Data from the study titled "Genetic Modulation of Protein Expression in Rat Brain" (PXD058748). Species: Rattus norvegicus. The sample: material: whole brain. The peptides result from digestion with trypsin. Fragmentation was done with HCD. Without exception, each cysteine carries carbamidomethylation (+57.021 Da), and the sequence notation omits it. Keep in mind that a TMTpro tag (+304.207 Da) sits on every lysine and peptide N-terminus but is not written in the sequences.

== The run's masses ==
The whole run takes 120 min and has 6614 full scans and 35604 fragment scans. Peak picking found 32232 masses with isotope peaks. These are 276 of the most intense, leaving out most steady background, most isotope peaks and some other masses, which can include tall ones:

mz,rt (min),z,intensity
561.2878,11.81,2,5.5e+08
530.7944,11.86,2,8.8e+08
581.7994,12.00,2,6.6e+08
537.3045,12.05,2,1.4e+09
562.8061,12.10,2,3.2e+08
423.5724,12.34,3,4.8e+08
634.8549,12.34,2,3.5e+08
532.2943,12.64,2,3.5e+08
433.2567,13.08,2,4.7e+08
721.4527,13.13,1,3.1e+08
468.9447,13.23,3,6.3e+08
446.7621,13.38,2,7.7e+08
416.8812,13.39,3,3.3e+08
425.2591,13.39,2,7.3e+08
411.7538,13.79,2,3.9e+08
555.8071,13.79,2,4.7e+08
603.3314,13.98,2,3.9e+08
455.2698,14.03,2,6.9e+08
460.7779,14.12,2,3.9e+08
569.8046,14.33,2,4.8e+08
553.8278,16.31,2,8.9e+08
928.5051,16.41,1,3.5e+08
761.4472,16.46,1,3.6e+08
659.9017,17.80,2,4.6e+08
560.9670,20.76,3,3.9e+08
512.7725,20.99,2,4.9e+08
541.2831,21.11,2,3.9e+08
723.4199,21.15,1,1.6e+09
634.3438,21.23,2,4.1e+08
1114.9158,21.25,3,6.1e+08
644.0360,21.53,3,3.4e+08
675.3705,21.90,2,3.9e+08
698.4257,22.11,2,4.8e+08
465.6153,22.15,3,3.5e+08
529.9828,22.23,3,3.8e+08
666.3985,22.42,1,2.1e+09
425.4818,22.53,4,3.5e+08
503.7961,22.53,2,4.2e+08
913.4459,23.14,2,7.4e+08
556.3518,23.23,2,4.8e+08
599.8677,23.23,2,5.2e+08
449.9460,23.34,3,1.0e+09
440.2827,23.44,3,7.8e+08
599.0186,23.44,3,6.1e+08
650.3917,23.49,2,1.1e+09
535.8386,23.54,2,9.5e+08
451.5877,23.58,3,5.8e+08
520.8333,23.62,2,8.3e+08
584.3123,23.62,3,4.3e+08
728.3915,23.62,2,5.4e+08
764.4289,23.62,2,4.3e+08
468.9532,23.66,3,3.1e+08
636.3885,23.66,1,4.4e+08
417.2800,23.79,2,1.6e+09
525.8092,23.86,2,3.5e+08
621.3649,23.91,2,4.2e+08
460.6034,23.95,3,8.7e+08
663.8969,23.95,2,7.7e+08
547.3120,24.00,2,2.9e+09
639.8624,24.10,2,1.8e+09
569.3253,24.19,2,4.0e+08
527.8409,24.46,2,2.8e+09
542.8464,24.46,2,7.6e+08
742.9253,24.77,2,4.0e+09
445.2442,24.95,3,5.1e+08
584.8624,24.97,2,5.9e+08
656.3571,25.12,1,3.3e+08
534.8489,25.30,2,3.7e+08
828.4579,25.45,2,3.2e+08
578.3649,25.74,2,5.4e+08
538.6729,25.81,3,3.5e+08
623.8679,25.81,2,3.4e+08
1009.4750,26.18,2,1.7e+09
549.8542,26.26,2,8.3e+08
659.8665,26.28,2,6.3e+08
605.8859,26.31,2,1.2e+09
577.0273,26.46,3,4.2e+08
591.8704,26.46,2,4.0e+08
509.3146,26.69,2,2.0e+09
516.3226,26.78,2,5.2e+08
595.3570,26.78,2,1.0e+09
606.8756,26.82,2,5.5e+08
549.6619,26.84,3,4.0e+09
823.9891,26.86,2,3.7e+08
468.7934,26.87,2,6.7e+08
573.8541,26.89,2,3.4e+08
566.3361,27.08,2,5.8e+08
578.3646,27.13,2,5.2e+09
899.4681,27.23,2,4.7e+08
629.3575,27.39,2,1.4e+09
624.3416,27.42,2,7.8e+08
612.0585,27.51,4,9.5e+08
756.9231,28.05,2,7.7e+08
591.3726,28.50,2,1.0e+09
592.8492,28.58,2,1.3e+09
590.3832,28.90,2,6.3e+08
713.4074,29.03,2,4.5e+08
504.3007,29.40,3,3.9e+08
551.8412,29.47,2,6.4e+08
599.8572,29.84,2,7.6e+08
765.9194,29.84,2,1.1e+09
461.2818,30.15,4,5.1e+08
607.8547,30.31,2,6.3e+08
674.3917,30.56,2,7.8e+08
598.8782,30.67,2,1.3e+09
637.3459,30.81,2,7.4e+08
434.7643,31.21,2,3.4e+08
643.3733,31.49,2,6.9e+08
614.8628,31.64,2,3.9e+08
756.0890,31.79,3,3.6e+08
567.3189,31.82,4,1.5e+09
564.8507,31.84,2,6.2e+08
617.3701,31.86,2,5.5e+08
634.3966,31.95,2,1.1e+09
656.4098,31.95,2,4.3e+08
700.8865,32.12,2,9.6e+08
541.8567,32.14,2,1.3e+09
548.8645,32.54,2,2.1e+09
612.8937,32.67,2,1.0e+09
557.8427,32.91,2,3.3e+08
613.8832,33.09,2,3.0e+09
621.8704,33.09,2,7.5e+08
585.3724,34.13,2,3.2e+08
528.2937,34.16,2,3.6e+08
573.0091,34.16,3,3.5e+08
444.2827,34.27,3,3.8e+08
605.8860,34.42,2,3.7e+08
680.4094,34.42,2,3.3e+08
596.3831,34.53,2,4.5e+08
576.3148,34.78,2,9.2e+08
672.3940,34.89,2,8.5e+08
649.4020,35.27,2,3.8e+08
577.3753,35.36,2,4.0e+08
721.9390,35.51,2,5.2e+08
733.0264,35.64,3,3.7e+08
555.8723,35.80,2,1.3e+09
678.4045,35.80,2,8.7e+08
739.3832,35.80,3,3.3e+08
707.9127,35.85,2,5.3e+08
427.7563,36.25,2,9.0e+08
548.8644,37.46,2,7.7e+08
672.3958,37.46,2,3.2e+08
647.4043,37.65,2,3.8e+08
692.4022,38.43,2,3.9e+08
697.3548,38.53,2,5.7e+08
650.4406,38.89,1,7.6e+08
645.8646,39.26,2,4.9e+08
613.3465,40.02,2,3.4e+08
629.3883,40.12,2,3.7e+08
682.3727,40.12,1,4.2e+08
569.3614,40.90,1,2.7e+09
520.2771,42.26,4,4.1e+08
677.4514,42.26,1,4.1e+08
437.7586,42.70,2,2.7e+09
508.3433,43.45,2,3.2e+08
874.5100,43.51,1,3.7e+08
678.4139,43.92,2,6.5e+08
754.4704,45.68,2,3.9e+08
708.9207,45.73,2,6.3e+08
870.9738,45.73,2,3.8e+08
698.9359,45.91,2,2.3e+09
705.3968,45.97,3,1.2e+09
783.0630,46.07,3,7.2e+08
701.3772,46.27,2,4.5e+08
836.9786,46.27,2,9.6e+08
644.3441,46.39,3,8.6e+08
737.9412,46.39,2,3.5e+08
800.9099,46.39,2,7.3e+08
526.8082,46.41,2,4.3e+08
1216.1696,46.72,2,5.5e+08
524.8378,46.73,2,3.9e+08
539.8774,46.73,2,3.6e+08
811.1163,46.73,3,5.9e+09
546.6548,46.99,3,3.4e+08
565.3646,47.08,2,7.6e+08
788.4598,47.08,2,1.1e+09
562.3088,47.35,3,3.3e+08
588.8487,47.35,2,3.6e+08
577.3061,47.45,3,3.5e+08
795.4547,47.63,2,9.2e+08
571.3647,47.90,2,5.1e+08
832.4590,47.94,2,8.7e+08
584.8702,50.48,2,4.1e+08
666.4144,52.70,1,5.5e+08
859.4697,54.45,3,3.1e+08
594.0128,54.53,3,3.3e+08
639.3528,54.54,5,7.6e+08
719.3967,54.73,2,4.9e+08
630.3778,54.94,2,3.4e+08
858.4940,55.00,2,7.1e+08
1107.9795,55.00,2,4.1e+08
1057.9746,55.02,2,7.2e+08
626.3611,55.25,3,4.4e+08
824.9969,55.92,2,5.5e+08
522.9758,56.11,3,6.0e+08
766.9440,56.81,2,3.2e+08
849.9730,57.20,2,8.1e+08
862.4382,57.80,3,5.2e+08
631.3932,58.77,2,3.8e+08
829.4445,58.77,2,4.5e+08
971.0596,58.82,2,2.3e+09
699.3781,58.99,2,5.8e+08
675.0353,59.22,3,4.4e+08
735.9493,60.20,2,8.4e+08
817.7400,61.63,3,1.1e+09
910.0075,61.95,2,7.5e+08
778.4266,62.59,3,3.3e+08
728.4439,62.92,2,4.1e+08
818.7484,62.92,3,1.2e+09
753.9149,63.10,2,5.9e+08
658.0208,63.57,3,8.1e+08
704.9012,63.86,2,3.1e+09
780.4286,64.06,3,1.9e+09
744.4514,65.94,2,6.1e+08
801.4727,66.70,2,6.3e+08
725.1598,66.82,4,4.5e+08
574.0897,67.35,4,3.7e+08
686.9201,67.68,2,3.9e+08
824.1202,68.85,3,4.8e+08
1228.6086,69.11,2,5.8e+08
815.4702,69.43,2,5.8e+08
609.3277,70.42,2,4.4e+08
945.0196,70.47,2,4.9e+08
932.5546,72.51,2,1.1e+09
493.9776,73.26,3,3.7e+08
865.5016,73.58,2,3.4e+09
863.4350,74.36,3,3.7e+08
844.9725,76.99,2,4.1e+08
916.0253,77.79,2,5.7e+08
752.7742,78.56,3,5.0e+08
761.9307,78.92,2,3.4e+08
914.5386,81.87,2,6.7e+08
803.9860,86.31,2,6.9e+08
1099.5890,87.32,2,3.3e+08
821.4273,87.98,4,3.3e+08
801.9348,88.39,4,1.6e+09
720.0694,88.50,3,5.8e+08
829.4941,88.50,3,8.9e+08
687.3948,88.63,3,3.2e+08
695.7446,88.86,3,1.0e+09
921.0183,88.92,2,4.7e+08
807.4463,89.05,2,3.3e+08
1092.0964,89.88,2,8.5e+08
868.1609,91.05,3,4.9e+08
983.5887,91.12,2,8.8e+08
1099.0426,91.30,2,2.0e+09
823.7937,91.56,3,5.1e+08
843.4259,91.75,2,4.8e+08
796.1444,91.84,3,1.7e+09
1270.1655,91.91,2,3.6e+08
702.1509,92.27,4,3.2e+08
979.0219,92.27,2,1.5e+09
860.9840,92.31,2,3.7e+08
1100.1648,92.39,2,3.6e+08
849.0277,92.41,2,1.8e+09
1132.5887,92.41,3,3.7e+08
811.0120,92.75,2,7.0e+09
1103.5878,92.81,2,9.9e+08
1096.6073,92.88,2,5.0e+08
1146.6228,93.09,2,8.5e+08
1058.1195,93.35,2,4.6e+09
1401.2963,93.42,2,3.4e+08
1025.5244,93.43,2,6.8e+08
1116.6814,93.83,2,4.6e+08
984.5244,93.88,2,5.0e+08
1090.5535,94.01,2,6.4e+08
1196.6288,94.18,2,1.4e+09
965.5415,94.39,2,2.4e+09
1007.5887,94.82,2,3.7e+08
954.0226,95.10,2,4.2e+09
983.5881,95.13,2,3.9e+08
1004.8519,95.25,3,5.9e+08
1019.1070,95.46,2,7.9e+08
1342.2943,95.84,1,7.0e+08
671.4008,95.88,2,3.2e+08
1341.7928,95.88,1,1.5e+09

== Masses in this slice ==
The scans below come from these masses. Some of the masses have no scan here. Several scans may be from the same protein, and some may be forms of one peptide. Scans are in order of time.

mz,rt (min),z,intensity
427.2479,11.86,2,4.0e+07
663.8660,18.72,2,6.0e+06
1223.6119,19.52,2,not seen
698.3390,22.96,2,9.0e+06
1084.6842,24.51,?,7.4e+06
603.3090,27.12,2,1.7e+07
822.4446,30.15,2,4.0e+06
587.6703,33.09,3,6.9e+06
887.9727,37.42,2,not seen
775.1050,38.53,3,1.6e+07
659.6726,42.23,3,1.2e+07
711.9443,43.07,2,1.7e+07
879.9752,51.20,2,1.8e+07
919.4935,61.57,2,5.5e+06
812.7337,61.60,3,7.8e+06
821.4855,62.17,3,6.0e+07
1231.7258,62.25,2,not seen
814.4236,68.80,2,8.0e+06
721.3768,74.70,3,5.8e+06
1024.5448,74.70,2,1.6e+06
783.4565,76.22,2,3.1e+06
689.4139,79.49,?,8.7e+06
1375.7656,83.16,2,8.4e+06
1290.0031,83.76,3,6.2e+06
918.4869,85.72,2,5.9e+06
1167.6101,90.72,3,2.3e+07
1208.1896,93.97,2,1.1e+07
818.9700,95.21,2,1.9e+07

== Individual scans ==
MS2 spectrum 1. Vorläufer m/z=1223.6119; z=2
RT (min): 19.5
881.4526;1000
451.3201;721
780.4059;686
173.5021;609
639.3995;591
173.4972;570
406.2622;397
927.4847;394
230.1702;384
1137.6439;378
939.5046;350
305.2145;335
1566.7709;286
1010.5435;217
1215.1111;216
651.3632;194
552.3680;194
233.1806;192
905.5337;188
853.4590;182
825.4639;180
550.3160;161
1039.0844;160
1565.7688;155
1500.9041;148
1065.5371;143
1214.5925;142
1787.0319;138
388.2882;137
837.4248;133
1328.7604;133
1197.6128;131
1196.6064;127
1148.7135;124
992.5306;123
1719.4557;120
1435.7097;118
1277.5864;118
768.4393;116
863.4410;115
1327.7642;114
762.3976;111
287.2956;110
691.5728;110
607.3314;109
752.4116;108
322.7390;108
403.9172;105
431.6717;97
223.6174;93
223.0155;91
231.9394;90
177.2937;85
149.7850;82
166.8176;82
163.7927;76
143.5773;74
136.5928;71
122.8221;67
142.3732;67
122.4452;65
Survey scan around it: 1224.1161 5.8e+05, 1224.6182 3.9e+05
Fragment assignments: 451.3201 (y1), 552.3680 (y2), 639.3995 (y3), 768.4393 (y4), 825.4639 (y5), 939.5046 (y7), 1010.5435 (y8), 1196.6064 (y10), 1565.7688 (y14), 406.2622 (b1), 550.3160 (b3), 651.3632 (b4), 780.4059 (b5), 881.4526 (b6), 1065.5371 (b8), 992.5306 (y8-H2O), 762.3976 (b5-H2O), 863.4410 (b6-H2O), 752.4116 (a5), 853.4590 (a6), 305.2145 (tag ion), 1197.6128 (y10 M+1), 1566.7709 (y14 M+1)
Ranked matches:
* TSGTETPSANGEAGGGESTK [0.99]

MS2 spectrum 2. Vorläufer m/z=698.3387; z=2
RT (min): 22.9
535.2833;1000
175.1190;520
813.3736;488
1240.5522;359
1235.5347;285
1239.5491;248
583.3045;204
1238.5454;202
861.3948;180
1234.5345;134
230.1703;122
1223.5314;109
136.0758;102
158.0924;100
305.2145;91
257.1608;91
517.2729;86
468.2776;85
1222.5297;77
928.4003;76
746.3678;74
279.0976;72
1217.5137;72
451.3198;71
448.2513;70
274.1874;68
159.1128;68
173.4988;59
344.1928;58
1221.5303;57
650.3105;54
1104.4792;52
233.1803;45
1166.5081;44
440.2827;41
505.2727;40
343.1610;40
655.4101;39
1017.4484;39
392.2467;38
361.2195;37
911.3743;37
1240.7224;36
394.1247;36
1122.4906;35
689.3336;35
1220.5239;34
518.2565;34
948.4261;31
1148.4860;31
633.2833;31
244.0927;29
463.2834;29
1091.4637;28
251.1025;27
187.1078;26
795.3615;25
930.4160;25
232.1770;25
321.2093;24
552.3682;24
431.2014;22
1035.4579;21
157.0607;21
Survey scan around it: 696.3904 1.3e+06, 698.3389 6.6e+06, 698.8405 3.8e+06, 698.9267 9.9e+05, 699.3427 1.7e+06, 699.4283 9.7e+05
Fragment assignments: 175.1190 (y1), 274.1874 (y2), 361.2195 (y3), 448.2513 (y4), 535.2833 (y5), 650.3105 (y6), 813.3736 (y7), 928.4003 (y8), 468.2776 (b1), 583.3045 (b2), 746.3678 (b3), 861.3948 (b4), 948.4261 (b5), 1035.4579 (b6), 1122.4906 (b7), 158.0924 (y1-NH3), 257.1608 (y2-NH3), 344.1928 (y3-NH3), 517.2729 (y5-H2O), 518.2565 (y5-NH3), 633.2833 (y6-NH3), 795.3615 (y7-H2O), 911.3743 (y8-NH3), 930.4160 (b5-H2O), 1017.4484 (b6-H2O), 1104.4792 (b7-H2O), 440.2827 (a1), 689.3336 (precursor-H2O 2+), 159.1128 (internal SV-CO), 187.1078 (internal SV), 251.1025 (internal DY-CO), 279.0976 (internal DY), 394.1247 (internal DYD), 136.0758 (imm. Y), 305.2145 (tag ion)
Ranked matches:
* YDYDSSSVR [0.99]

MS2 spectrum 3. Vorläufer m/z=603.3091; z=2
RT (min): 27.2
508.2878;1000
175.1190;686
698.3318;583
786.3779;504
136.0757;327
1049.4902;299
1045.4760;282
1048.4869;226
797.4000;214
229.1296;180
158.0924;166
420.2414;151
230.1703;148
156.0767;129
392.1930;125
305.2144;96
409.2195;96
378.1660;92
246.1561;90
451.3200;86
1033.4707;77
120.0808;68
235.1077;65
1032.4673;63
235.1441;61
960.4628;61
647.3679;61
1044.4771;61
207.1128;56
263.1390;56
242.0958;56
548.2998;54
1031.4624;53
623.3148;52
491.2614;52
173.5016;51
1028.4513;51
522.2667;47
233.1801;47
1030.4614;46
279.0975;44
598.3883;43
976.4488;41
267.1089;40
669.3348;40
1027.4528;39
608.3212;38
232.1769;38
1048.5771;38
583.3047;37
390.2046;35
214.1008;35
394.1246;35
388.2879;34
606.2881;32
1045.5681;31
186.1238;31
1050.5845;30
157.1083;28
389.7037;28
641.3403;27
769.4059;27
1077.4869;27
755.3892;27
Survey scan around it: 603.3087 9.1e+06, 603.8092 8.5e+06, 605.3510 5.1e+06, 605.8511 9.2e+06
Fragment assignments: 175.1190 (y1), 246.1561 (y2), 409.2195 (y3), 508.2878 (y4), 623.3148 (y5), 786.3779 (y6), 420.2414 (b1), 583.3047 (b2), 698.3318 (b3), 797.4000 (b4), 960.4628 (b5), 157.1083 (y1-H2O), 158.0924 (y1-NH3), 229.1296 (y2-NH3), 392.1930 (y3-NH3), 491.2614 (y4-NH3), 606.2881 (y5-NH3), 769.4059 (a4), 207.1128 (internal YA-CO), 235.1077 (internal YA), 235.1441 (internal VY-CO), 263.1390 (internal VY), 279.0975 (internal YD), 378.1660 (internal YDV), 136.0757 (imm. Y), 305.2144 (tag ion)
Ranked matches:
* DYDVYAR [0.99]

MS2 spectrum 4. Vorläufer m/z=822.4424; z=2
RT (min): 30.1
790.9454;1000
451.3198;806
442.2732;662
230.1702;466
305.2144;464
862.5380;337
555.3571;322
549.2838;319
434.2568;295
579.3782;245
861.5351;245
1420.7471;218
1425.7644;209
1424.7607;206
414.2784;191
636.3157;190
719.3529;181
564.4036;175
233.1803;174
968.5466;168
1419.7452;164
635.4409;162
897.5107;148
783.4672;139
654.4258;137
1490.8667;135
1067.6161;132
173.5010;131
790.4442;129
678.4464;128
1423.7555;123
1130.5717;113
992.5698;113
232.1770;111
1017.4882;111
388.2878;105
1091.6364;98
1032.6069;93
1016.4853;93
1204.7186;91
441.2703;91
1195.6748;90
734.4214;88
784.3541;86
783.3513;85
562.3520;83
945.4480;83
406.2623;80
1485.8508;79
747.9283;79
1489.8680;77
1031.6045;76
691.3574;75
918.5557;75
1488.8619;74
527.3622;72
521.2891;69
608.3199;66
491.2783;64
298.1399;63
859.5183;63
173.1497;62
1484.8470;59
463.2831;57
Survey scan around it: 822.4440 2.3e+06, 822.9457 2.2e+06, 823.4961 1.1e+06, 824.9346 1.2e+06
Fragment assignments: 451.3198 (y1), 564.4036 (y2), 635.4409 (y3), 861.5351 (y5), 434.2568 (b1), 549.2838 (b2), 636.3157 (b3), 783.3513 (b4), 1031.6045 (y7-CH4SO), 719.3529 (b4-CH4SO), 945.4480 (b6-CH4SO), 1016.4853 (b7-CH4SO), 406.2623 (a1), 521.2891 (a2), 608.3199 (a3), 790.4442 (precursor-CH4SO 2+), 298.1399 (internal PEA), 305.2144 (tag ion), 784.3541 (b4 M+1), 1017.4882 (b7-CH4SO M+1), 1032.6069 (y7-CH4SO M+1)
Ranked matches:
* EDSM(+15.99)PEALK [0.99]

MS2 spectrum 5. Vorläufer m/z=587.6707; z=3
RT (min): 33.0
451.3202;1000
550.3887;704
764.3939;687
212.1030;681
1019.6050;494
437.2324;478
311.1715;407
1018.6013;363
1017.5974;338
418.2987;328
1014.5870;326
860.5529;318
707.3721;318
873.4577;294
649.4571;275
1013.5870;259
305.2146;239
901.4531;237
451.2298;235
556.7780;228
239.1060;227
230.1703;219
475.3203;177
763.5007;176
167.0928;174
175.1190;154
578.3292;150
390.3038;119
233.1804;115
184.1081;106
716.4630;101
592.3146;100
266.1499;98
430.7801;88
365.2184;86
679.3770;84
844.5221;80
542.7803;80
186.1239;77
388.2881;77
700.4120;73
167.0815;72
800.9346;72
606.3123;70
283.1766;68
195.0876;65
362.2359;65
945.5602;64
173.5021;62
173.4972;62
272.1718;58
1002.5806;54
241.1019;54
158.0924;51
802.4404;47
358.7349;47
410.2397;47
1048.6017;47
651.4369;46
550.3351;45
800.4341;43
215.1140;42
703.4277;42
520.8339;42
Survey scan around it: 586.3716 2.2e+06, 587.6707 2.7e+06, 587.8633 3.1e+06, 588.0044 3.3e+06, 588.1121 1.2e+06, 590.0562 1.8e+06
Fragment assignments: 451.3202 (y1), 550.3887 (y2), 649.4571 (y3), 763.5007 (y4), 860.5529 (y5), 430.7801 (y5 2+), 418.2987 (b1), 578.3292 (b2), 707.3721 (b3), 764.3939 (b4), 901.4531 (b5), 451.2298 (b5 2+), 556.7780 (b7 2+), 606.3123 (b8 2+), 390.3038 (a1), 550.3351 (a2), 679.3770 (a3), 873.4577 (a5), 167.0928 (internal GH-CO), 184.1081 (internal PN-CO), 195.0876 (internal GH), 212.1030 (internal PN), 311.1715 (internal PNV), 410.2397 (internal PNVV), 305.2146 (tag ion)
Ranked matches:
* LCEGHPNVVK [0.99]

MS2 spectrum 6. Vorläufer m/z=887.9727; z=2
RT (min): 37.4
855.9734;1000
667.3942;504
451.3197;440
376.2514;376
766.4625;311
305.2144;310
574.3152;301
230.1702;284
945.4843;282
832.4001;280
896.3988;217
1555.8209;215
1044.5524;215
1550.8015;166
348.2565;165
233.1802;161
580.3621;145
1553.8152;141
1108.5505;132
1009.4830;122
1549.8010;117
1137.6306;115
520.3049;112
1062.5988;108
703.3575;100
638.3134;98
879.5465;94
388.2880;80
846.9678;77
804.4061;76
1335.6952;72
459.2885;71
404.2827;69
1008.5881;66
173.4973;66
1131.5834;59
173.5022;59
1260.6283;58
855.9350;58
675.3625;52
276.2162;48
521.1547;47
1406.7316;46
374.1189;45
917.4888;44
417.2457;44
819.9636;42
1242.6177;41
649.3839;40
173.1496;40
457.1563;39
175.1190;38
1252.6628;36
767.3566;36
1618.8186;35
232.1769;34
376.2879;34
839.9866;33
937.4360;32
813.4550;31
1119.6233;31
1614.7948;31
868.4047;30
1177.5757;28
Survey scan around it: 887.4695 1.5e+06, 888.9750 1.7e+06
Fragment assignments: 451.3197 (y1), 580.3621 (y2), 667.3942 (y3), 766.4625 (y4), 879.5465 (y5), 1008.5881 (y6), 1137.6306 (y7), 1252.6628 (y8), 376.2514 (b1), 638.3134 (b3), 767.3566 (b4), 896.3988 (b5), 1009.4830 (b6), 1108.5505 (b7), 649.3839 (y3-H2O), 1119.6233 (y7-H2O), 1335.6952 (y9-CH4SO), 459.2885 (b2-CH4SO), 574.3152 (b3-CH4SO), 703.3575 (b4-CH4SO), 832.4001 (b5-CH4SO), 945.4843 (b6-CH4SO), 1044.5524 (b7-CH4SO), 1131.5834 (b8-CH4SO), 1177.5757 (b8-H2O), 1260.6283 (b9-CH4SO), 348.2565 (a1), 868.4047 (a5), 855.9734 (precursor-CH4SO 2+), 374.1189 (internal DEE), 521.1547 (internal M(+15.99)DEE), 305.2144 (tag ion)
Ranked matches:
* AM(+15.99)DEEIVSEK [0.99]

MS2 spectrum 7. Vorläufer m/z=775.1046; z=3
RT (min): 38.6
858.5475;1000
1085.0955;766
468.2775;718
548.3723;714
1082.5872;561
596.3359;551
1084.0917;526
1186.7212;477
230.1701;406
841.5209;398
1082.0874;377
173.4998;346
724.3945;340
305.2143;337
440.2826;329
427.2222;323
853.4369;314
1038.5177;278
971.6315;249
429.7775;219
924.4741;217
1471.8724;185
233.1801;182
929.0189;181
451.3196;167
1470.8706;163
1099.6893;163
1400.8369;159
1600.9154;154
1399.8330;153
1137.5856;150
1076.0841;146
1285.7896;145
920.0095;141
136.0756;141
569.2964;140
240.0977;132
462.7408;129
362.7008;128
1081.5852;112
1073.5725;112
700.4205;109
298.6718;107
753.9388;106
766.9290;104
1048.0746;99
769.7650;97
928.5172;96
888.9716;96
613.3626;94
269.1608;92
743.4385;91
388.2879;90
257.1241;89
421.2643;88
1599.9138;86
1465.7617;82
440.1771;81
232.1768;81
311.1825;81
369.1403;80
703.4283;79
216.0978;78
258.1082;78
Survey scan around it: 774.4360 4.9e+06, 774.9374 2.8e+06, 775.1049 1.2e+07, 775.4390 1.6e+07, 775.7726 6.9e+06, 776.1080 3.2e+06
Fragment assignments: 451.3196 (y1), 548.3723 (y2), 858.5475 (y5), 429.7775 (y5 2+), 971.6315 (y6), 1099.6893 (y7), 1186.7212 (y8), 1285.7896 (y9), 1399.8330 (y10), 700.4205 (y10 2+), 1470.8706 (y11), 1599.9138 (y12), 928.5172 (y14 2+), 468.2775 (b1), 596.3359 (b2), 724.3945 (b3), 853.4369 (b4), 924.4741 (b5), 1038.5177 (b6), 1137.5856 (b7), 1465.7617 (b10), 841.5209 (y5-NH3), 421.2643 (y5-NH3 2+), 920.0095 (y14-NH3 2+), 440.2826 (a1), 216.0978 (internal SQ), 240.0977 (internal QE-H2O), 257.1241 (internal QQ), 258.1082 (internal QE), 311.1825 (internal PGR), 136.0756 (imm. Y), 305.2143 (tag ion), 929.0189 (y14 2+ M+1), 1400.8369 (y10 M+1), 1471.8724 (y11 M+1), 1600.9154 (y12 M+1)
Ranked matches:
* YQQEANVSQLPGRPK [0.99]

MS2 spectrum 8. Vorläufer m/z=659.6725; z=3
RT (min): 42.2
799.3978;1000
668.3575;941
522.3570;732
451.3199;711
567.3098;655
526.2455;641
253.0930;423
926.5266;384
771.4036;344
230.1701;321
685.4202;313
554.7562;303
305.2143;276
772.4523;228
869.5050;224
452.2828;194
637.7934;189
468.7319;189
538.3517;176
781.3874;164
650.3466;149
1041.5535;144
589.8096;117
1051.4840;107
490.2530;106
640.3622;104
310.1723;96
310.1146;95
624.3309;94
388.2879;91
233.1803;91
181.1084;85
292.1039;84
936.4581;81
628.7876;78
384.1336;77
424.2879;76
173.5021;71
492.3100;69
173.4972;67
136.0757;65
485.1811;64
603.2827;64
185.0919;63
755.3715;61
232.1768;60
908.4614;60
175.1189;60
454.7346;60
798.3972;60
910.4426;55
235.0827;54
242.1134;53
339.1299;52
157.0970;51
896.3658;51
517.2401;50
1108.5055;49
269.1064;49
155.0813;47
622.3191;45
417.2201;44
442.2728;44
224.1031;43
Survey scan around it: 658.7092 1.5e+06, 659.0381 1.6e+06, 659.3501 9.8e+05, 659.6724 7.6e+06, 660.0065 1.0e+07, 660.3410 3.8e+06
Fragment assignments: 451.3199 (y1), 522.3570 (y2), 685.4202 (y3), 772.4523 (y4), 869.5050 (y5), 926.5266 (y6), 1041.5535 (y7), 589.8096 (y8 2+), 452.2828 (b1), 567.3098 (b2), 668.3575 (b3), 799.3978 (b4), 936.4581 (b5), 468.7319 (b5 2+), 1051.4840 (b6), 526.2455 (b6 2+), 1108.5055 (b7), 554.7562 (b7 2+), 603.2827 (b8 2+), 650.3466 (b3-H2O), 781.3874 (b4-H2O), 517.2401 (b6-H2O 2+), 637.7934 (b9-H2O 2+), 424.2879 (a1), 640.3622 (a3), 771.4036 (a4), 908.4614 (a5), 155.0813 (internal GP), 157.0970 (internal PS-CO), 185.0919 (internal PS), 224.1031 (internal GPS-H2O), 242.1134 (internal GPS), 253.0930 (internal HD), 269.1064 (internal MH), 310.1146 (internal HDG), 384.1336 (internal MHD), 485.1811 (internal DTMH), 136.0757 (imm. Y), 305.2143 (tag ion)
Ranked matches:
* FDTMHDGPSYAK [0.99]

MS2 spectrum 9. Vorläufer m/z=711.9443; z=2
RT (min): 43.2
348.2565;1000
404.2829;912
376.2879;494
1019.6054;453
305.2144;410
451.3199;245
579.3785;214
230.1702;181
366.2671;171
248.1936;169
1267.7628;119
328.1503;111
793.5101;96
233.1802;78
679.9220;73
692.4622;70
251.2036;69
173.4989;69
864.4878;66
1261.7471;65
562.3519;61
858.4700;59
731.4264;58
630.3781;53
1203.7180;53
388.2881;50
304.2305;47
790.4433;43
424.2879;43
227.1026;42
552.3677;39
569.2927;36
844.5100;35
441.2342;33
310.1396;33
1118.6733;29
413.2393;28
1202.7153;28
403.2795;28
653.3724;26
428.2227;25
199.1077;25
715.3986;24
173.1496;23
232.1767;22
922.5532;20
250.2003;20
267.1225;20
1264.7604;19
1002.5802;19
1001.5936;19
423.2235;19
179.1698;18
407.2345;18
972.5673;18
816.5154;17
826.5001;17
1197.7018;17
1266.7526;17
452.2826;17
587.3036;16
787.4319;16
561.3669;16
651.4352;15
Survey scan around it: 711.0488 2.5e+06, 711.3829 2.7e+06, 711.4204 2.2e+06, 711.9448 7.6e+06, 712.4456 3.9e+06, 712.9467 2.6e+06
Fragment assignments: 451.3199 (y1), 579.3785 (y2), 692.4622 (y3), 793.5101 (y4), 922.5532 (y5), 1019.6054 (y6), 404.2829 (b1), 630.3781 (b3), 731.4264 (b4), 844.5100 (b5), 972.5673 (b6), 561.3669 (y2-H2O), 562.3519 (y2-NH3), 1001.5936 (y6-H2O), 1002.5802 (y6-NH3), 826.5001 (b5-H2O), 376.2879 (a1), 816.5154 (a5), 199.1077 (internal PE-CO), 227.1026 (internal PE), 310.1396 (internal PET-H2O), 328.1503 (internal PET), 441.2342 (internal PETI), 569.2927 (internal PETIQ), 305.2144 (tag ion)
Ranked matches:
* VPETIQK [0.99]

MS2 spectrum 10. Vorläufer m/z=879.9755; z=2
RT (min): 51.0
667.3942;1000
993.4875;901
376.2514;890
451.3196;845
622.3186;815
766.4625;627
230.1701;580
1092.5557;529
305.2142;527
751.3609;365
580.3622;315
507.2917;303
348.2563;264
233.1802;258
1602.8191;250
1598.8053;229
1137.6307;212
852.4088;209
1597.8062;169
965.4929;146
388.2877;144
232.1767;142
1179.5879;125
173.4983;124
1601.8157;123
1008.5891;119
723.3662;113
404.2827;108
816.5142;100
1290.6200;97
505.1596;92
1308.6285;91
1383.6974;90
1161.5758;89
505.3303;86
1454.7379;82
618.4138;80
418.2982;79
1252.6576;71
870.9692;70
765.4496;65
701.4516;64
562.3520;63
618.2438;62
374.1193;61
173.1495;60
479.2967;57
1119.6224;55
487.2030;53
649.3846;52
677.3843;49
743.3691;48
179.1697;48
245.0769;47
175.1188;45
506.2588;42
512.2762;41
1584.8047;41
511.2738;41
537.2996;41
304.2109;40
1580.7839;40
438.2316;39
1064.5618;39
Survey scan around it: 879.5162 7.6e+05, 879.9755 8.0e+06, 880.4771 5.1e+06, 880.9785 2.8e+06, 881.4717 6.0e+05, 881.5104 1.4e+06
Relative to scan 6, this peptide measures about 15.99 Da lighter. The peaks in common include scan 6's b1, y1, y2, y3, y4, y6, y7 and y8. Moved by the same mass: that scan's b3 to 622.3186, b4 to 751.3609, b6 to 993.4875, b7 to 1092.5557.
Fragment assignments: 451.3196 (y1), 580.3622 (y2), 667.3942 (y3), 766.4625 (y4), 1008.5891 (y6), 1137.6307 (y7), 1252.6576 (y8), 1383.6974 (y9), 376.2514 (b1), 507.2917 (b2), 622.3186 (b3), 751.3609 (b4), 993.4875 (b6), 1092.5557 (b7), 1179.5879 (b8), 1308.6285 (b9), 562.3520 (y2-H2O), 649.3846 (y3-H2O), 1119.6224 (y7-H2O), 1161.5758 (b8-H2O), 1290.6200 (b9-H2O), 348.2563 (a1), 479.2967 (a2), 723.3662 (a4), 965.4929 (a6), 1064.5618 (a7), 870.9692 (precursor-H2O 2+), 245.0769 (internal DE), 374.1193 (internal DEE), 487.2030 (internal DEEI), 505.1596 (internal MDEE), 305.2142 (tag ion)
Ranked matches:
* AMDEEIVSEK [0.99]

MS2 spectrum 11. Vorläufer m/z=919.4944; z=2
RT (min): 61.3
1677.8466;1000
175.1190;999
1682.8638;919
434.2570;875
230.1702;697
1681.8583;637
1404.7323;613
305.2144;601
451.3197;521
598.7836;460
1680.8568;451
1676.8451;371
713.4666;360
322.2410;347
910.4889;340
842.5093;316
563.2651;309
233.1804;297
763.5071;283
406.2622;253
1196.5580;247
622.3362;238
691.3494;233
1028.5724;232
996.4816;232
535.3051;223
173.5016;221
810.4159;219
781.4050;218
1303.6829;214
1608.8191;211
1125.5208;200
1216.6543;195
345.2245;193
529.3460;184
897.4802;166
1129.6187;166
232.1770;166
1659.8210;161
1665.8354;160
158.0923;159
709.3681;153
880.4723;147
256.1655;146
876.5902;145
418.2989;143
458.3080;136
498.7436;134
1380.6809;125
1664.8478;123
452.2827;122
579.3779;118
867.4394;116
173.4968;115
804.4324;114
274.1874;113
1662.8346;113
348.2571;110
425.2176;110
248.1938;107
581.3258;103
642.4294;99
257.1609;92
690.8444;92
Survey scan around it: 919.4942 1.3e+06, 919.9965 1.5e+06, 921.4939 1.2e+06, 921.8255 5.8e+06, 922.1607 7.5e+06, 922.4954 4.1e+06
Fragment assignments: 175.1190 (y1), 274.1874 (y2), 345.2245 (y3), 458.3080 (y4), 529.3460 (y5), 642.4294 (y6), 713.4666 (y7), 842.5093 (y8), 1028.5724 (y10), 1129.6187 (y11), 1216.6543 (y12), 1303.6829 (y13), 1404.7323 (y14), 434.2570 (b1), 535.3051 (b2), 622.3362 (b3), 709.3681 (b4), 810.4159 (b5), 867.4394 (b6), 996.4816 (b7), 1125.5208 (b8), 1196.5580 (b9), 1380.6809 (b11), 158.0923 (y1-NH3), 257.1609 (y2-NH3), 406.2622 (a1), 910.4889 (precursor-H2O 2+), 256.1655 (internal ALA), 305.2144 (tag ion)
Ranked matches:
* ETSSTGEEALALAVR [0.99]

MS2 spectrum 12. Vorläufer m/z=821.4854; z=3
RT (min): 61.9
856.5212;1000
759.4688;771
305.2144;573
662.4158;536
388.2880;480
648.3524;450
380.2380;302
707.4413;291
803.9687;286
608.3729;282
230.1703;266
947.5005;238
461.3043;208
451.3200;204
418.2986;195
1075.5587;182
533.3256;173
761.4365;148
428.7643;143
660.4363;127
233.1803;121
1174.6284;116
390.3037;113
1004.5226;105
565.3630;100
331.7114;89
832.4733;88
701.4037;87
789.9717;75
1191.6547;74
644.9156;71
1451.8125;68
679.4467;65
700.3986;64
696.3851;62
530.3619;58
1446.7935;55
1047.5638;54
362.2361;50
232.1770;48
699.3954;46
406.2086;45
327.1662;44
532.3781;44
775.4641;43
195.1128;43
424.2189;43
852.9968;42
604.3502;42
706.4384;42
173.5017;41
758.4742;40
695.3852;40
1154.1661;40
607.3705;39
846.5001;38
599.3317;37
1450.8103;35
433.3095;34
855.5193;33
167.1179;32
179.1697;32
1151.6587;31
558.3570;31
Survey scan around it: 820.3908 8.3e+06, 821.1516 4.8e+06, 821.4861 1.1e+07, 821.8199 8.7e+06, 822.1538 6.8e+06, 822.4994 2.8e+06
Fragment assignments: 451.3200 (y1), 565.3630 (y2), 662.4158 (y3), 331.7114 (y3 2+), 759.4688 (y4), 380.2380 (y4 2+), 856.5212 (y5), 428.7643 (y5 2+), 644.9156 (y6 2+), 758.4742 (y9 2+), 418.2986 (b1), 533.3256 (b2), 648.3524 (b3), 761.4365 (b4), 832.4733 (b5), 947.5005 (b6), 1004.5226 (b7), 1075.5587 (b8), 1174.6284 (b9), 803.9687 (b10 2+), 433.3095 (y1-H2O), 390.3037 (a1), 1047.5638 (a8), 167.1179 (internal PP-CO), 195.1128 (internal PP), 406.2086 (internal PPPN), 530.3619 (internal KP), 532.3781 (internal VK), 660.4363 (internal GAVK), 305.2144 (tag ion)
Ranked matches:
* IDDIADGAVKPPPNK [0.99]

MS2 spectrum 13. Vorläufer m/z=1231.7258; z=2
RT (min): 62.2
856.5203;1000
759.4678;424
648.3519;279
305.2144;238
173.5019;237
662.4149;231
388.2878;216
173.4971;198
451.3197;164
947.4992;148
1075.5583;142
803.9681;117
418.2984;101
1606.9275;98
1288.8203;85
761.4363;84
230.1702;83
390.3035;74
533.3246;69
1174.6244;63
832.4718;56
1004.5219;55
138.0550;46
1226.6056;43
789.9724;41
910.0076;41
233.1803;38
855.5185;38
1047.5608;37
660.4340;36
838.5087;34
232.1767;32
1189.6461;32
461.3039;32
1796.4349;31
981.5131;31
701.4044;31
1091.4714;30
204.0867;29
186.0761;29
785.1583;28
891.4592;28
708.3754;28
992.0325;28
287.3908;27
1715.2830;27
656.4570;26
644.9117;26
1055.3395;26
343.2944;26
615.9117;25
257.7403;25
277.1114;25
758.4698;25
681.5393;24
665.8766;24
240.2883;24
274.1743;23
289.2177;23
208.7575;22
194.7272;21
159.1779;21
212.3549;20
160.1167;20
The same neutral mass as scan 12, in a different charge state and at about the same time. Shared peaks include that scan's b7, b8, b9, b10 2+, y1, y3, y4 and y5.
Fragment assignments: 451.3197 (y1), 662.4149 (y3), 759.4678 (y4), 856.5203 (y5), 1288.8203 (y6), 418.2984 (b1), 533.3246 (b2), 648.3519 (b3), 761.4363 (b4), 832.4718 (b5), 947.4992 (b6), 1004.5219 (b7), 1075.5583 (b8), 1174.6244 (b9), 1606.9275 (b10), 803.9681 (b10 2+), 390.3035 (a1), 1047.5608 (a8), 660.4340 (internal GAVK), 305.2144 (tag ion)
Ranked matches:
* IDDIADGAVKPPPNK [0.99]

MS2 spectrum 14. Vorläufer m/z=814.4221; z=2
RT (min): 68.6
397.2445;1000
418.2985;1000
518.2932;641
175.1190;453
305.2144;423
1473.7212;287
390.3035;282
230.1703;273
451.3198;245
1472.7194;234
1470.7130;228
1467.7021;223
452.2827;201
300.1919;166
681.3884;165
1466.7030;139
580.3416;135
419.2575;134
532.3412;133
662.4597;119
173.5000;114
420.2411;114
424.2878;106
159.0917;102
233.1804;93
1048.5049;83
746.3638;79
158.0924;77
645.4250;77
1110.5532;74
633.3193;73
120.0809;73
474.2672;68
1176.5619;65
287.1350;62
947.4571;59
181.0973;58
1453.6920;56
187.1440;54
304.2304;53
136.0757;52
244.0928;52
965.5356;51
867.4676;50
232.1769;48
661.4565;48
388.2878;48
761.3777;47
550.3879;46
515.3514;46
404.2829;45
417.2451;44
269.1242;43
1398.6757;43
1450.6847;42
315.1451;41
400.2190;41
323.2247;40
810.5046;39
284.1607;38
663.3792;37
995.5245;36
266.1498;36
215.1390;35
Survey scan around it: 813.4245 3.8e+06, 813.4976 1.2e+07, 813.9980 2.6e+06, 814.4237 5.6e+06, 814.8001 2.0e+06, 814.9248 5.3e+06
Fragment assignments: 175.1190 (y1), 417.2451 (y3), 518.2932 (y4), 633.3193 (y5), 761.3777 (y6), 947.4571 (y7), 1048.5049 (y8), 1176.5619 (y9), 452.2827 (b1), 580.3416 (b2), 681.3884 (b3), 867.4676 (b4), 995.5245 (b5), 1110.5532 (b6), 158.0924 (y1-NH3), 287.1350 (y2-NH3), 400.2190 (y3-NH3), 663.3792 (b3-H2O), 424.2878 (a1), 120.0809 (imm. F), 159.0917 (imm. W), 305.2144 (tag ion)
Ranked matches:
* FQTWQDTLER [0.99]

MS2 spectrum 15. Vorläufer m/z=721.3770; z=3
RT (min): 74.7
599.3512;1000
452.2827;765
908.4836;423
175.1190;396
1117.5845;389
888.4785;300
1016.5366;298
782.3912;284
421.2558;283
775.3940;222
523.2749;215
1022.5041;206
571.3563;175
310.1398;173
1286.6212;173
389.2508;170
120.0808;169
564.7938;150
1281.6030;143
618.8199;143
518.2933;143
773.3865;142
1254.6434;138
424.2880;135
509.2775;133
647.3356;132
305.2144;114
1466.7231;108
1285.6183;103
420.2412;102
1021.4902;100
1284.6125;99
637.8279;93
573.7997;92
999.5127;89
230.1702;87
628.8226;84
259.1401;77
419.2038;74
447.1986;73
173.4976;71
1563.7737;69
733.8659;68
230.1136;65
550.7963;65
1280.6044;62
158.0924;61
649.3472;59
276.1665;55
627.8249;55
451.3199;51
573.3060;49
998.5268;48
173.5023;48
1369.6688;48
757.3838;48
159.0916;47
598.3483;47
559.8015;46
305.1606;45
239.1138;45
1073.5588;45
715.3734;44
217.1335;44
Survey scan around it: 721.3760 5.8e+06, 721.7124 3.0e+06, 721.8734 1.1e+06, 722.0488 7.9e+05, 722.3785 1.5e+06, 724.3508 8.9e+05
Fragment assignments: 175.1190 (y1), 276.1665 (y2), 389.2508 (y3), 518.2933 (y4), 647.3356 (y5), 775.3940 (y6), 888.4785 (y7), 1016.5366 (y8), 1117.5845 (y9), 1254.6434 (y10), 627.8249 (y10 2+), 1369.6688 (y11), 1466.7231 (y12), 733.8659 (y12 2+), 1563.7737 (y13), 782.3912 (y13 2+), 452.2827 (b1), 599.3512 (b2), 908.4836 (b5), 523.2749 (b6 2+), 573.7997 (b7 2+), 637.8279 (b8 2+), 158.0924 (y1-NH3), 259.1401 (y2-NH3), 757.3838 (y6-H2O), 998.5268 (y8-H2O), 999.5127 (y8-NH3), 618.8199 (y10-H2O 2+), 773.3865 (y13-H2O 2+), 564.7938 (b7-H2O 2+), 628.8226 (b8-H2O 2+), 424.2880 (a1), 571.3563 (a2), 715.3734 (precursor-H2O 3+), 230.1136 (internal TQ), 239.1138 (internal HT), 310.1398 (internal PPD), 447.1986 (internal PPDH), 120.0808 (imm. F), 305.2144 (tag ion)
Ranked matches:
* FFPPDHTQLQEELTR [0.99]

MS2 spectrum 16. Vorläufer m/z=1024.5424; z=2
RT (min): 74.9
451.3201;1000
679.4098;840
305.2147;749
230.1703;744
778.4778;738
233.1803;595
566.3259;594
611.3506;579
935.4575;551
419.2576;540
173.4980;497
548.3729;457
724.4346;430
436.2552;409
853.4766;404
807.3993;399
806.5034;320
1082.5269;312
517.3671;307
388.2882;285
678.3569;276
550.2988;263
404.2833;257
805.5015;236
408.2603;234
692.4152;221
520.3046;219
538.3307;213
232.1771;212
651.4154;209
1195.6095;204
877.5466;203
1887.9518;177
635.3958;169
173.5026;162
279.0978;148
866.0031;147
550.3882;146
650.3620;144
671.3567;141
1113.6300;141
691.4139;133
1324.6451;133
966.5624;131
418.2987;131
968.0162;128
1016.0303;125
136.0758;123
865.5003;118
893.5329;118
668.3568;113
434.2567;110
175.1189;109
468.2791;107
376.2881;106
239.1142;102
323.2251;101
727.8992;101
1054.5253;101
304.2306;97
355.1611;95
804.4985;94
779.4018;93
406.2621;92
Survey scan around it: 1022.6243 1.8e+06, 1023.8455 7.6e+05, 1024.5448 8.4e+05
Fragment assignments: 451.3201 (y1), 611.3506 (y2), 724.4346 (y3), 853.4766 (y4), 966.5624 (y5), 1113.6300 (y6), 436.2552 (b1), 550.2988 (b2), 678.3569 (b3), 807.3993 (b4), 935.4575 (b5), 1082.5269 (b6), 1195.6095 (b7), 1324.6451 (b8), 408.2603 (a1), 650.3620 (a3), 779.4018 (a4), 1054.5253 (a6), 1016.0303 (precursor-NH3 2+), 305.2147 (tag ion)
Ranked matches:
* MNQEQFIELCK [0.99]

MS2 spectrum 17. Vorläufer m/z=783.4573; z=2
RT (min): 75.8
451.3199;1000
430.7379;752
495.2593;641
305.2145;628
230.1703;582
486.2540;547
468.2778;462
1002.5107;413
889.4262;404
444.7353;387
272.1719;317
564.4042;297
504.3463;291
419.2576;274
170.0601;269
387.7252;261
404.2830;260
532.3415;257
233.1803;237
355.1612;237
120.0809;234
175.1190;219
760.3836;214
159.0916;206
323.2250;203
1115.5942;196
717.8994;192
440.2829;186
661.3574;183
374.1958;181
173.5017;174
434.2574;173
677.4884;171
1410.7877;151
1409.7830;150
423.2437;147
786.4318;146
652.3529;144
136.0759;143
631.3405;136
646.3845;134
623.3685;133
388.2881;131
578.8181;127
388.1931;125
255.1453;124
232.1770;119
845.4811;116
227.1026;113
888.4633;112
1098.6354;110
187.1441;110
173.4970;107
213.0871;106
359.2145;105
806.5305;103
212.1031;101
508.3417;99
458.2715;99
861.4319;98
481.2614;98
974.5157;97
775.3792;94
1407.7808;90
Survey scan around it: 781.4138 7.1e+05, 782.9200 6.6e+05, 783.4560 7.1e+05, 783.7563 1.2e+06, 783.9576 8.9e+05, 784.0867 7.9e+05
Fragment assignments: 451.3199 (y1), 564.4042 (y2), 677.4884 (y3), 806.5305 (y4), 1098.6354 (y6), 468.2778 (b1), 631.3405 (b2), 760.3836 (b3), 889.4262 (b4), 1002.5107 (b5), 1115.5942 (b6), 440.2829 (a1), 861.4319 (a4), 974.5157 (a5), 136.0759 (imm. Y), 305.2145 (tag ion)
Ranked matches:
* YYEELLK [0.99]

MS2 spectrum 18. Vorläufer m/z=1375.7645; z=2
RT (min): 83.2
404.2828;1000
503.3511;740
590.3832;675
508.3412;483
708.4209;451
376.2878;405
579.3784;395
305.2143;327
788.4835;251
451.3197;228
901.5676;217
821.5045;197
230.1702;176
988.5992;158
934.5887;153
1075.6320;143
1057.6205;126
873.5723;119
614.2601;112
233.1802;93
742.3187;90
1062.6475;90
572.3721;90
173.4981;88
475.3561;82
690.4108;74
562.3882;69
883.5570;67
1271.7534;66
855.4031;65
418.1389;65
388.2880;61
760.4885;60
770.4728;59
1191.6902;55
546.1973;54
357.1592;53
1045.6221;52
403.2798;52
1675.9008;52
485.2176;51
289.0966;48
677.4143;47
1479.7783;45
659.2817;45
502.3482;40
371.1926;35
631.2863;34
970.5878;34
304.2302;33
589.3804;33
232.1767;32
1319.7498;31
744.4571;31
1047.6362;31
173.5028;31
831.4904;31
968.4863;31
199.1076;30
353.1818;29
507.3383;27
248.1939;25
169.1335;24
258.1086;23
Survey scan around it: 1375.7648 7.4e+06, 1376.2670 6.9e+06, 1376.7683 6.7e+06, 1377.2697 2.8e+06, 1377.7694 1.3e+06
Fragment assignments: 451.3197 (y1), 508.3412 (y2), 579.3784 (y3), 708.4209 (y4), 821.5045 (y5), 934.5887 (y6), 1062.6475 (y7), 1191.6902 (y8), 1319.7498 (y9), 1479.7783 (y10), 1675.9008 (y12), 404.2828 (b1), 503.3511 (b2), 590.3832 (b3), 788.4835 (b5), 901.5676 (b6), 988.5992 (b7), 1075.6320 (b8), 1271.7534 (b10), 690.4108 (y4-H2O), 1045.6221 (y7-NH3), 572.3721 (b3-H2O), 770.4728 (b5-H2O), 883.5570 (b6-H2O), 970.5878 (b7-H2O), 1057.6205 (b8-H2O), 376.2878 (a1), 475.3561 (a2), 562.3882 (a3), 760.4885 (a5), 873.5723 (a6), 1047.6362 (a8), 199.1076 (internal PT), 258.1086 (internal QE), 289.0966 (internal CQ), 353.1818 (internal EQL-H2O), 357.1592 (internal PVC), 371.1926 (internal EQL), 418.1389 (internal CQE), 485.2176 (internal PVCQ), 546.1973 (internal CQEQ), 614.2601 (internal PVCQE), 742.3187 (internal PVCQEQ), 305.2143 (tag ion)
Ranked matches:
* VVSPTISSPVCQEQLIEAGK [0.99]

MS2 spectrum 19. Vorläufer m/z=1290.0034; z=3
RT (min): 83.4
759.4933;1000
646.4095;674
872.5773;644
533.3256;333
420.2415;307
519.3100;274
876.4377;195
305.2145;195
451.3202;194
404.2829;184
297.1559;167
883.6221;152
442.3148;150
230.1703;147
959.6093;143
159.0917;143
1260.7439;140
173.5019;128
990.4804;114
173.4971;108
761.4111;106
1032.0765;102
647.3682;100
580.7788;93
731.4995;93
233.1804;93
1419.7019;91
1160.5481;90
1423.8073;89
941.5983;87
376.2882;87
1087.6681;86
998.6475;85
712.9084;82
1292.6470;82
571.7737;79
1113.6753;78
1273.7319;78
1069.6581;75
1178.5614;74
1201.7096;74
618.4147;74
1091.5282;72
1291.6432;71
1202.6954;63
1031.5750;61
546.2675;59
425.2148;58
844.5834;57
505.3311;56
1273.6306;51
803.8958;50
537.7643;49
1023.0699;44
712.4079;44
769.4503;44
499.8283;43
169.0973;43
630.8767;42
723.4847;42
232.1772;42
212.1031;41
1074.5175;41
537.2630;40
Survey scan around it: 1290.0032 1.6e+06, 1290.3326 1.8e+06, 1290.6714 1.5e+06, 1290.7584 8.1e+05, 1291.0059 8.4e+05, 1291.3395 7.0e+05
Fragment assignments: 451.3202 (y1), 883.6221 (y2), 442.3148 (y2 2+), 998.6475 (y3), 499.8283 (y3 2+), 1113.6753 (y4), 1260.7439 (y5), 630.8767 (y5 2+), 1423.8073 (y6), 712.4079 (y6 2+), 1031.5750 (y12 2+), 404.2829 (b1), 519.3100 (b2), 647.3682 (b3), 761.4111 (b4), 876.4377 (b5), 990.4804 (b6), 1091.5282 (b7), 1178.5614 (b8), 1291.6432 (b9), 1419.7019 (b10), 1023.0699 (y12-NH3 2+), 1160.5481 (b8-H2O), 1273.6306 (b9-H2O), 376.2882 (a1), 297.1559 (internal PAQ), 425.2148 (internal PAQQ), 159.0917 (imm. W), 305.2145 (tag ion), 1032.0765 (y12 2+ M+1), 1292.6470 (b9 M+1)
Ranked matches:
* VDQNDNTSLQWSNPAQQTLYFDDKK [0.99]

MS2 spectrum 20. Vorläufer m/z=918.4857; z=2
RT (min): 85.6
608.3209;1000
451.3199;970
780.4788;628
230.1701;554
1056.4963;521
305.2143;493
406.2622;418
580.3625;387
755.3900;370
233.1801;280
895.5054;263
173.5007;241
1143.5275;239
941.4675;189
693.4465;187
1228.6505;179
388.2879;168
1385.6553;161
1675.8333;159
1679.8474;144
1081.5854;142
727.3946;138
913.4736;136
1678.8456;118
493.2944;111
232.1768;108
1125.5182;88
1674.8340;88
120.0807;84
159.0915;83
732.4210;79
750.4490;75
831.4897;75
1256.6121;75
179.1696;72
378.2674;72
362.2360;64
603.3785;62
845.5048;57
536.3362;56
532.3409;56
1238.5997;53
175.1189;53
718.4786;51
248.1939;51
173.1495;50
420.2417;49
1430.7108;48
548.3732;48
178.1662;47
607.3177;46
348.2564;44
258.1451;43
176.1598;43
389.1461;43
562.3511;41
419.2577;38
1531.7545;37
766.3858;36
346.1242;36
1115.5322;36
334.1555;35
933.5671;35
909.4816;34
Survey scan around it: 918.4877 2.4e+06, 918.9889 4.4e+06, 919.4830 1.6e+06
Fragment assignments: 451.3199 (y1), 580.3625 (y2), 693.4465 (y3), 780.4788 (y4), 895.5054 (y5), 1081.5854 (y6), 1228.6505 (y7), 1430.7108 (y9), 406.2622 (b1), 493.2944 (b2), 608.3209 (b3), 755.3900 (b4), 941.4675 (b5), 1056.4963 (b6), 1143.5275 (b7), 1256.6121 (b8), 1385.6553 (b9), 562.3511 (y2-H2O), 1125.5182 (b7-H2O), 1238.5997 (b8-H2O), 378.2674 (a1), 727.3946 (a4), 913.4736 (a5), 1115.5322 (a7), 909.4816 (precursor-H2O 2+), 334.1555 (internal FW), 389.1461 (internal WDS), 120.0807 (imm. F), 159.0915 (imm. W), 305.2143 (tag ion)
Ranked matches:
* TSDFWDSLEK [0.99]

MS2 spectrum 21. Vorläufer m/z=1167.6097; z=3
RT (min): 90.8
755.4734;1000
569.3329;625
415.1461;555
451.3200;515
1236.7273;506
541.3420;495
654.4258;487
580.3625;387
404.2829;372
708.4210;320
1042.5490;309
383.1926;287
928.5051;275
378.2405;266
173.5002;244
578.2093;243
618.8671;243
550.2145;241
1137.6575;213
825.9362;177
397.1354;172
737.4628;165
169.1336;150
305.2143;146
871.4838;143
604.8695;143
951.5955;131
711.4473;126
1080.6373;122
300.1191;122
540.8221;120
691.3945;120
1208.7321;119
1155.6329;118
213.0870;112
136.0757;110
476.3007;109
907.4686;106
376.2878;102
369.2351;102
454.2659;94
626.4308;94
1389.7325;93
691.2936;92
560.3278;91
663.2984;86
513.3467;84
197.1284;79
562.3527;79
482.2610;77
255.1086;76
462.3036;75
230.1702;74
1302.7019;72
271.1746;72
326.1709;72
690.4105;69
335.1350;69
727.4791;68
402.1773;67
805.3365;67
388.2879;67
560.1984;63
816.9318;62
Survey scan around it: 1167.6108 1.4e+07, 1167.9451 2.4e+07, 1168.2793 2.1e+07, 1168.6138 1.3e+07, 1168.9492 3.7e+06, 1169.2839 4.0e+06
Fragment assignments: 451.3200 (y1), 580.3625 (y2), 708.4210 (y3), 871.4838 (y4), 928.5051 (y5), 1042.5490 (y6), 1155.6329 (y7), 1302.7019 (y8), 1389.7325 (y9), 404.2829 (b1), 541.3420 (b2), 271.1746 (b2 2+), 654.4258 (b3), 755.4734 (b4), 378.2405 (b4 2+), 951.5955 (b6), 476.3007 (b6 2+), 1080.6373 (b7), 540.8221 (b7 2+), 1137.6575 (b8), 569.3329 (b8 2+), 1236.7273 (b9), 618.8671 (b9 2+), 825.9362 (b13 2+), 907.4686 (b14 2+), 562.3527 (y2-H2O), 690.4105 (y3-H2O), 691.3945 (y3-NH3), 737.4628 (b4-H2O), 369.2351 (b4-H2O 2+), 560.3278 (b8-H2O 2+), 816.9318 (b13-H2O 2+), 376.2878 (a1), 513.3467 (a2), 626.4308 (a3), 727.4791 (a4), 1208.7321 (a9), 169.1336 (internal PV-CO), 197.1284 (internal PV), 213.0870 (internal PD), 300.1191 (internal PDS), 326.1709 (internal PVE), 335.1350 (internal NGY), 383.1926 (internal PVEG), 415.1461 (internal PDSD), 482.2610 (internal PVEGV), 578.2093 (internal PDSDY), 691.2936 (internal PDSDYI), 136.0757 (imm. Y), 305.2143 (tag ion)
Ranked matches:
* VHLTPVEGVPDSDYINASFINGYQEK [0.99]

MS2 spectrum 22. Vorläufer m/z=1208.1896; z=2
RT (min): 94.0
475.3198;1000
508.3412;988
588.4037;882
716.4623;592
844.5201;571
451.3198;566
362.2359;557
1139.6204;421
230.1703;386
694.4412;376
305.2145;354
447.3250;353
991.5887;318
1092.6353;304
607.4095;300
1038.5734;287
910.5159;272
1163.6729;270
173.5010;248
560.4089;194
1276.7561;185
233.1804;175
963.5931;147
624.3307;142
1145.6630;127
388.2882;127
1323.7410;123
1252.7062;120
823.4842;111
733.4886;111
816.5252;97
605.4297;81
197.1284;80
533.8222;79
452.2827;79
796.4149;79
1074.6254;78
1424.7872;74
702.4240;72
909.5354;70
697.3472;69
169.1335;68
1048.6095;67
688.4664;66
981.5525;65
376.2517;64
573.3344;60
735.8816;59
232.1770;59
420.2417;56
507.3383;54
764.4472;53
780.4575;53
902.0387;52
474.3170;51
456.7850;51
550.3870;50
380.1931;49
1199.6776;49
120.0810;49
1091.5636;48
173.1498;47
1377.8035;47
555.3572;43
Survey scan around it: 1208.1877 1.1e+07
Fragment assignments: 451.3198 (y1), 508.3412 (y2), 607.4095 (y3), 694.4412 (y4), 823.4842 (y5), 910.5159 (y6), 981.5525 (y7), 1038.5734 (y8), 1139.6204 (y9), 1252.7062 (y10), 1323.7410 (y11), 1424.7872 (y12), 362.2359 (b1), 475.3198 (b2), 588.4037 (b3), 716.4623 (b4), 844.5201 (b5), 991.5887 (b6), 1092.6353 (b7), 1163.6729 (b8), 1276.7561 (b9), 1377.8035 (b10), 1074.6254 (b7-H2O), 1145.6630 (b8-H2O), 447.3250 (a2), 560.4089 (a3), 688.4664 (a4), 816.5252 (a5), 963.5931 (a6), 1199.6776 (precursor-NH3 2+), 120.0810 (imm. F), 305.2145 (tag ion)
Ranked matches:
* GLIQQFTAITGASESVGK [0.99]

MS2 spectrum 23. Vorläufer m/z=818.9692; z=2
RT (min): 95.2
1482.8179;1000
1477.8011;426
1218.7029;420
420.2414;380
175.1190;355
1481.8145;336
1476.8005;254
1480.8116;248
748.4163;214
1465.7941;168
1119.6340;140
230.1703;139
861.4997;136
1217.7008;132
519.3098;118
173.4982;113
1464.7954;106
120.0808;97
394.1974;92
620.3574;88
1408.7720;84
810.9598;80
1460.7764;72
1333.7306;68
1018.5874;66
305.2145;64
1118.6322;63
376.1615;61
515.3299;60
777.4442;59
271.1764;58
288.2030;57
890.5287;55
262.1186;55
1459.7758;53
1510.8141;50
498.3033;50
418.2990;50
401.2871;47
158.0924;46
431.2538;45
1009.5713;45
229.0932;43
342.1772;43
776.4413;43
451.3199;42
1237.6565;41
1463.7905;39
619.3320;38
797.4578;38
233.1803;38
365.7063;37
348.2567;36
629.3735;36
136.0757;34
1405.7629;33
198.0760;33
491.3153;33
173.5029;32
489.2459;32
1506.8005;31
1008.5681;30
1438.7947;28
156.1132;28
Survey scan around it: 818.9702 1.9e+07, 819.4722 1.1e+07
Fragment assignments: 175.1190 (y1), 288.2030 (y2), 401.2871 (y3), 515.3299 (y4), 629.3735 (y5), 776.4413 (y6), 1118.6322 (y9), 1217.7008 (y10), 420.2414 (b1), 519.3098 (b2), 620.3574 (b3), 748.4163 (b4), 861.4997 (b5), 1008.5681 (b6), 158.0924 (y1-NH3), 271.1764 (y2-NH3), 498.3033 (y4-NH3), 491.3153 (a2), 342.1772 (internal NNI), 376.1615 (internal FNN), 489.2459 (internal IFNN), 120.0808 (imm. F), 305.2145 (tag ion)
Ranked matches:
* DVTQIFNNILR [0.99]

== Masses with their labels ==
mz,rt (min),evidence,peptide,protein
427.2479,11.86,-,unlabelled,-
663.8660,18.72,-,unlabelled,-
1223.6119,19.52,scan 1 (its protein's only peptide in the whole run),TSGTETPSANGEAGGGESTK,Dnajb12 (rests on one peptide)
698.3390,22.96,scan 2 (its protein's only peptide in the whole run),YDYDSSSVR,Niban2 (rests on one peptide)
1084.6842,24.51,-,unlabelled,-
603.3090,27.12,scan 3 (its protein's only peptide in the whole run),DYDVYAR,Pcyt1a (or a close relative) (rests on one peptide)
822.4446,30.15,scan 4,EDSM(+15.99)PEALK,Farp1
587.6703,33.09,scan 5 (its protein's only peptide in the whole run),LCEGHPNVVK,Rps6ka5 (rests on one peptide)
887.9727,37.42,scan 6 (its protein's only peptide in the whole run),AM(+15.99)DEEIVSEK,Slc9a6 (rests on one peptide)
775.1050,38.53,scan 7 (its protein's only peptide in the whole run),YQQEANVSQLPGRPK,Tanc2 (rests on one peptide)
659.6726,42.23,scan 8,FDTMHDGPSYAK,Ppp1r9a
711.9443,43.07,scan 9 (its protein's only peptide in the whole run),VPETIQK,Ak3 (rests on one peptide)
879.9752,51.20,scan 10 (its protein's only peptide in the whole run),AMDEEIVSEK,Slc9a6 (rests on one peptide)
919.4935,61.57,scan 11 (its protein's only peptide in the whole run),ETSSTGEEALALAVR,Nol6 (rests on one peptide)
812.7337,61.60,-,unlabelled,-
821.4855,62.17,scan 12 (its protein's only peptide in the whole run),IDDIADGAVKPPPNK,Hdgfl2 (rests on one peptide)
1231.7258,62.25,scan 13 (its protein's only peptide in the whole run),IDDIADGAVKPPPNK,Hdgfl2 (rests on one peptide)
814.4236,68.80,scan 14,FQTWQDTLER,Kcnd2
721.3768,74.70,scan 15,FFPPDHTQLQEELTR,Farp1
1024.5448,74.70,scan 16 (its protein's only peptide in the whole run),MNQEQFIELCK,Tbc1d9b (rests on one peptide)
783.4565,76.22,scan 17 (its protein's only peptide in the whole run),YYEELLK,Fam91a1 (rests on one peptide)
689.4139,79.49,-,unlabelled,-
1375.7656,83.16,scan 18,VVSPTISSPVCQEQLIEAGK,Tln2
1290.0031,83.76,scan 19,VDQNDNTSLQWSNPAQQTLYFDDKK,Cadm2
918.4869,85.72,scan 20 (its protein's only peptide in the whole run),TSDFWDSLEK,Enpep (rests on one peptide)
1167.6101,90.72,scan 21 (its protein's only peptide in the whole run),VHLTPVEGVPDSDYINASFINGYQEK,Ptpra (rests on one peptide)
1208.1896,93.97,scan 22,GLIQQFTAITGASESVGK,Ubxn7
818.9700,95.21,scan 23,DVTQIFNNILR,Cab39l

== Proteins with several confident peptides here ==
- Scans 4 and 15: 2 peptides of FERM, ARHGEF and pleckstrin domain-containing protein 1 (Farp1, F1LYQ8). These scans cover residues 119-133 and 576-584 of its 1049 residues.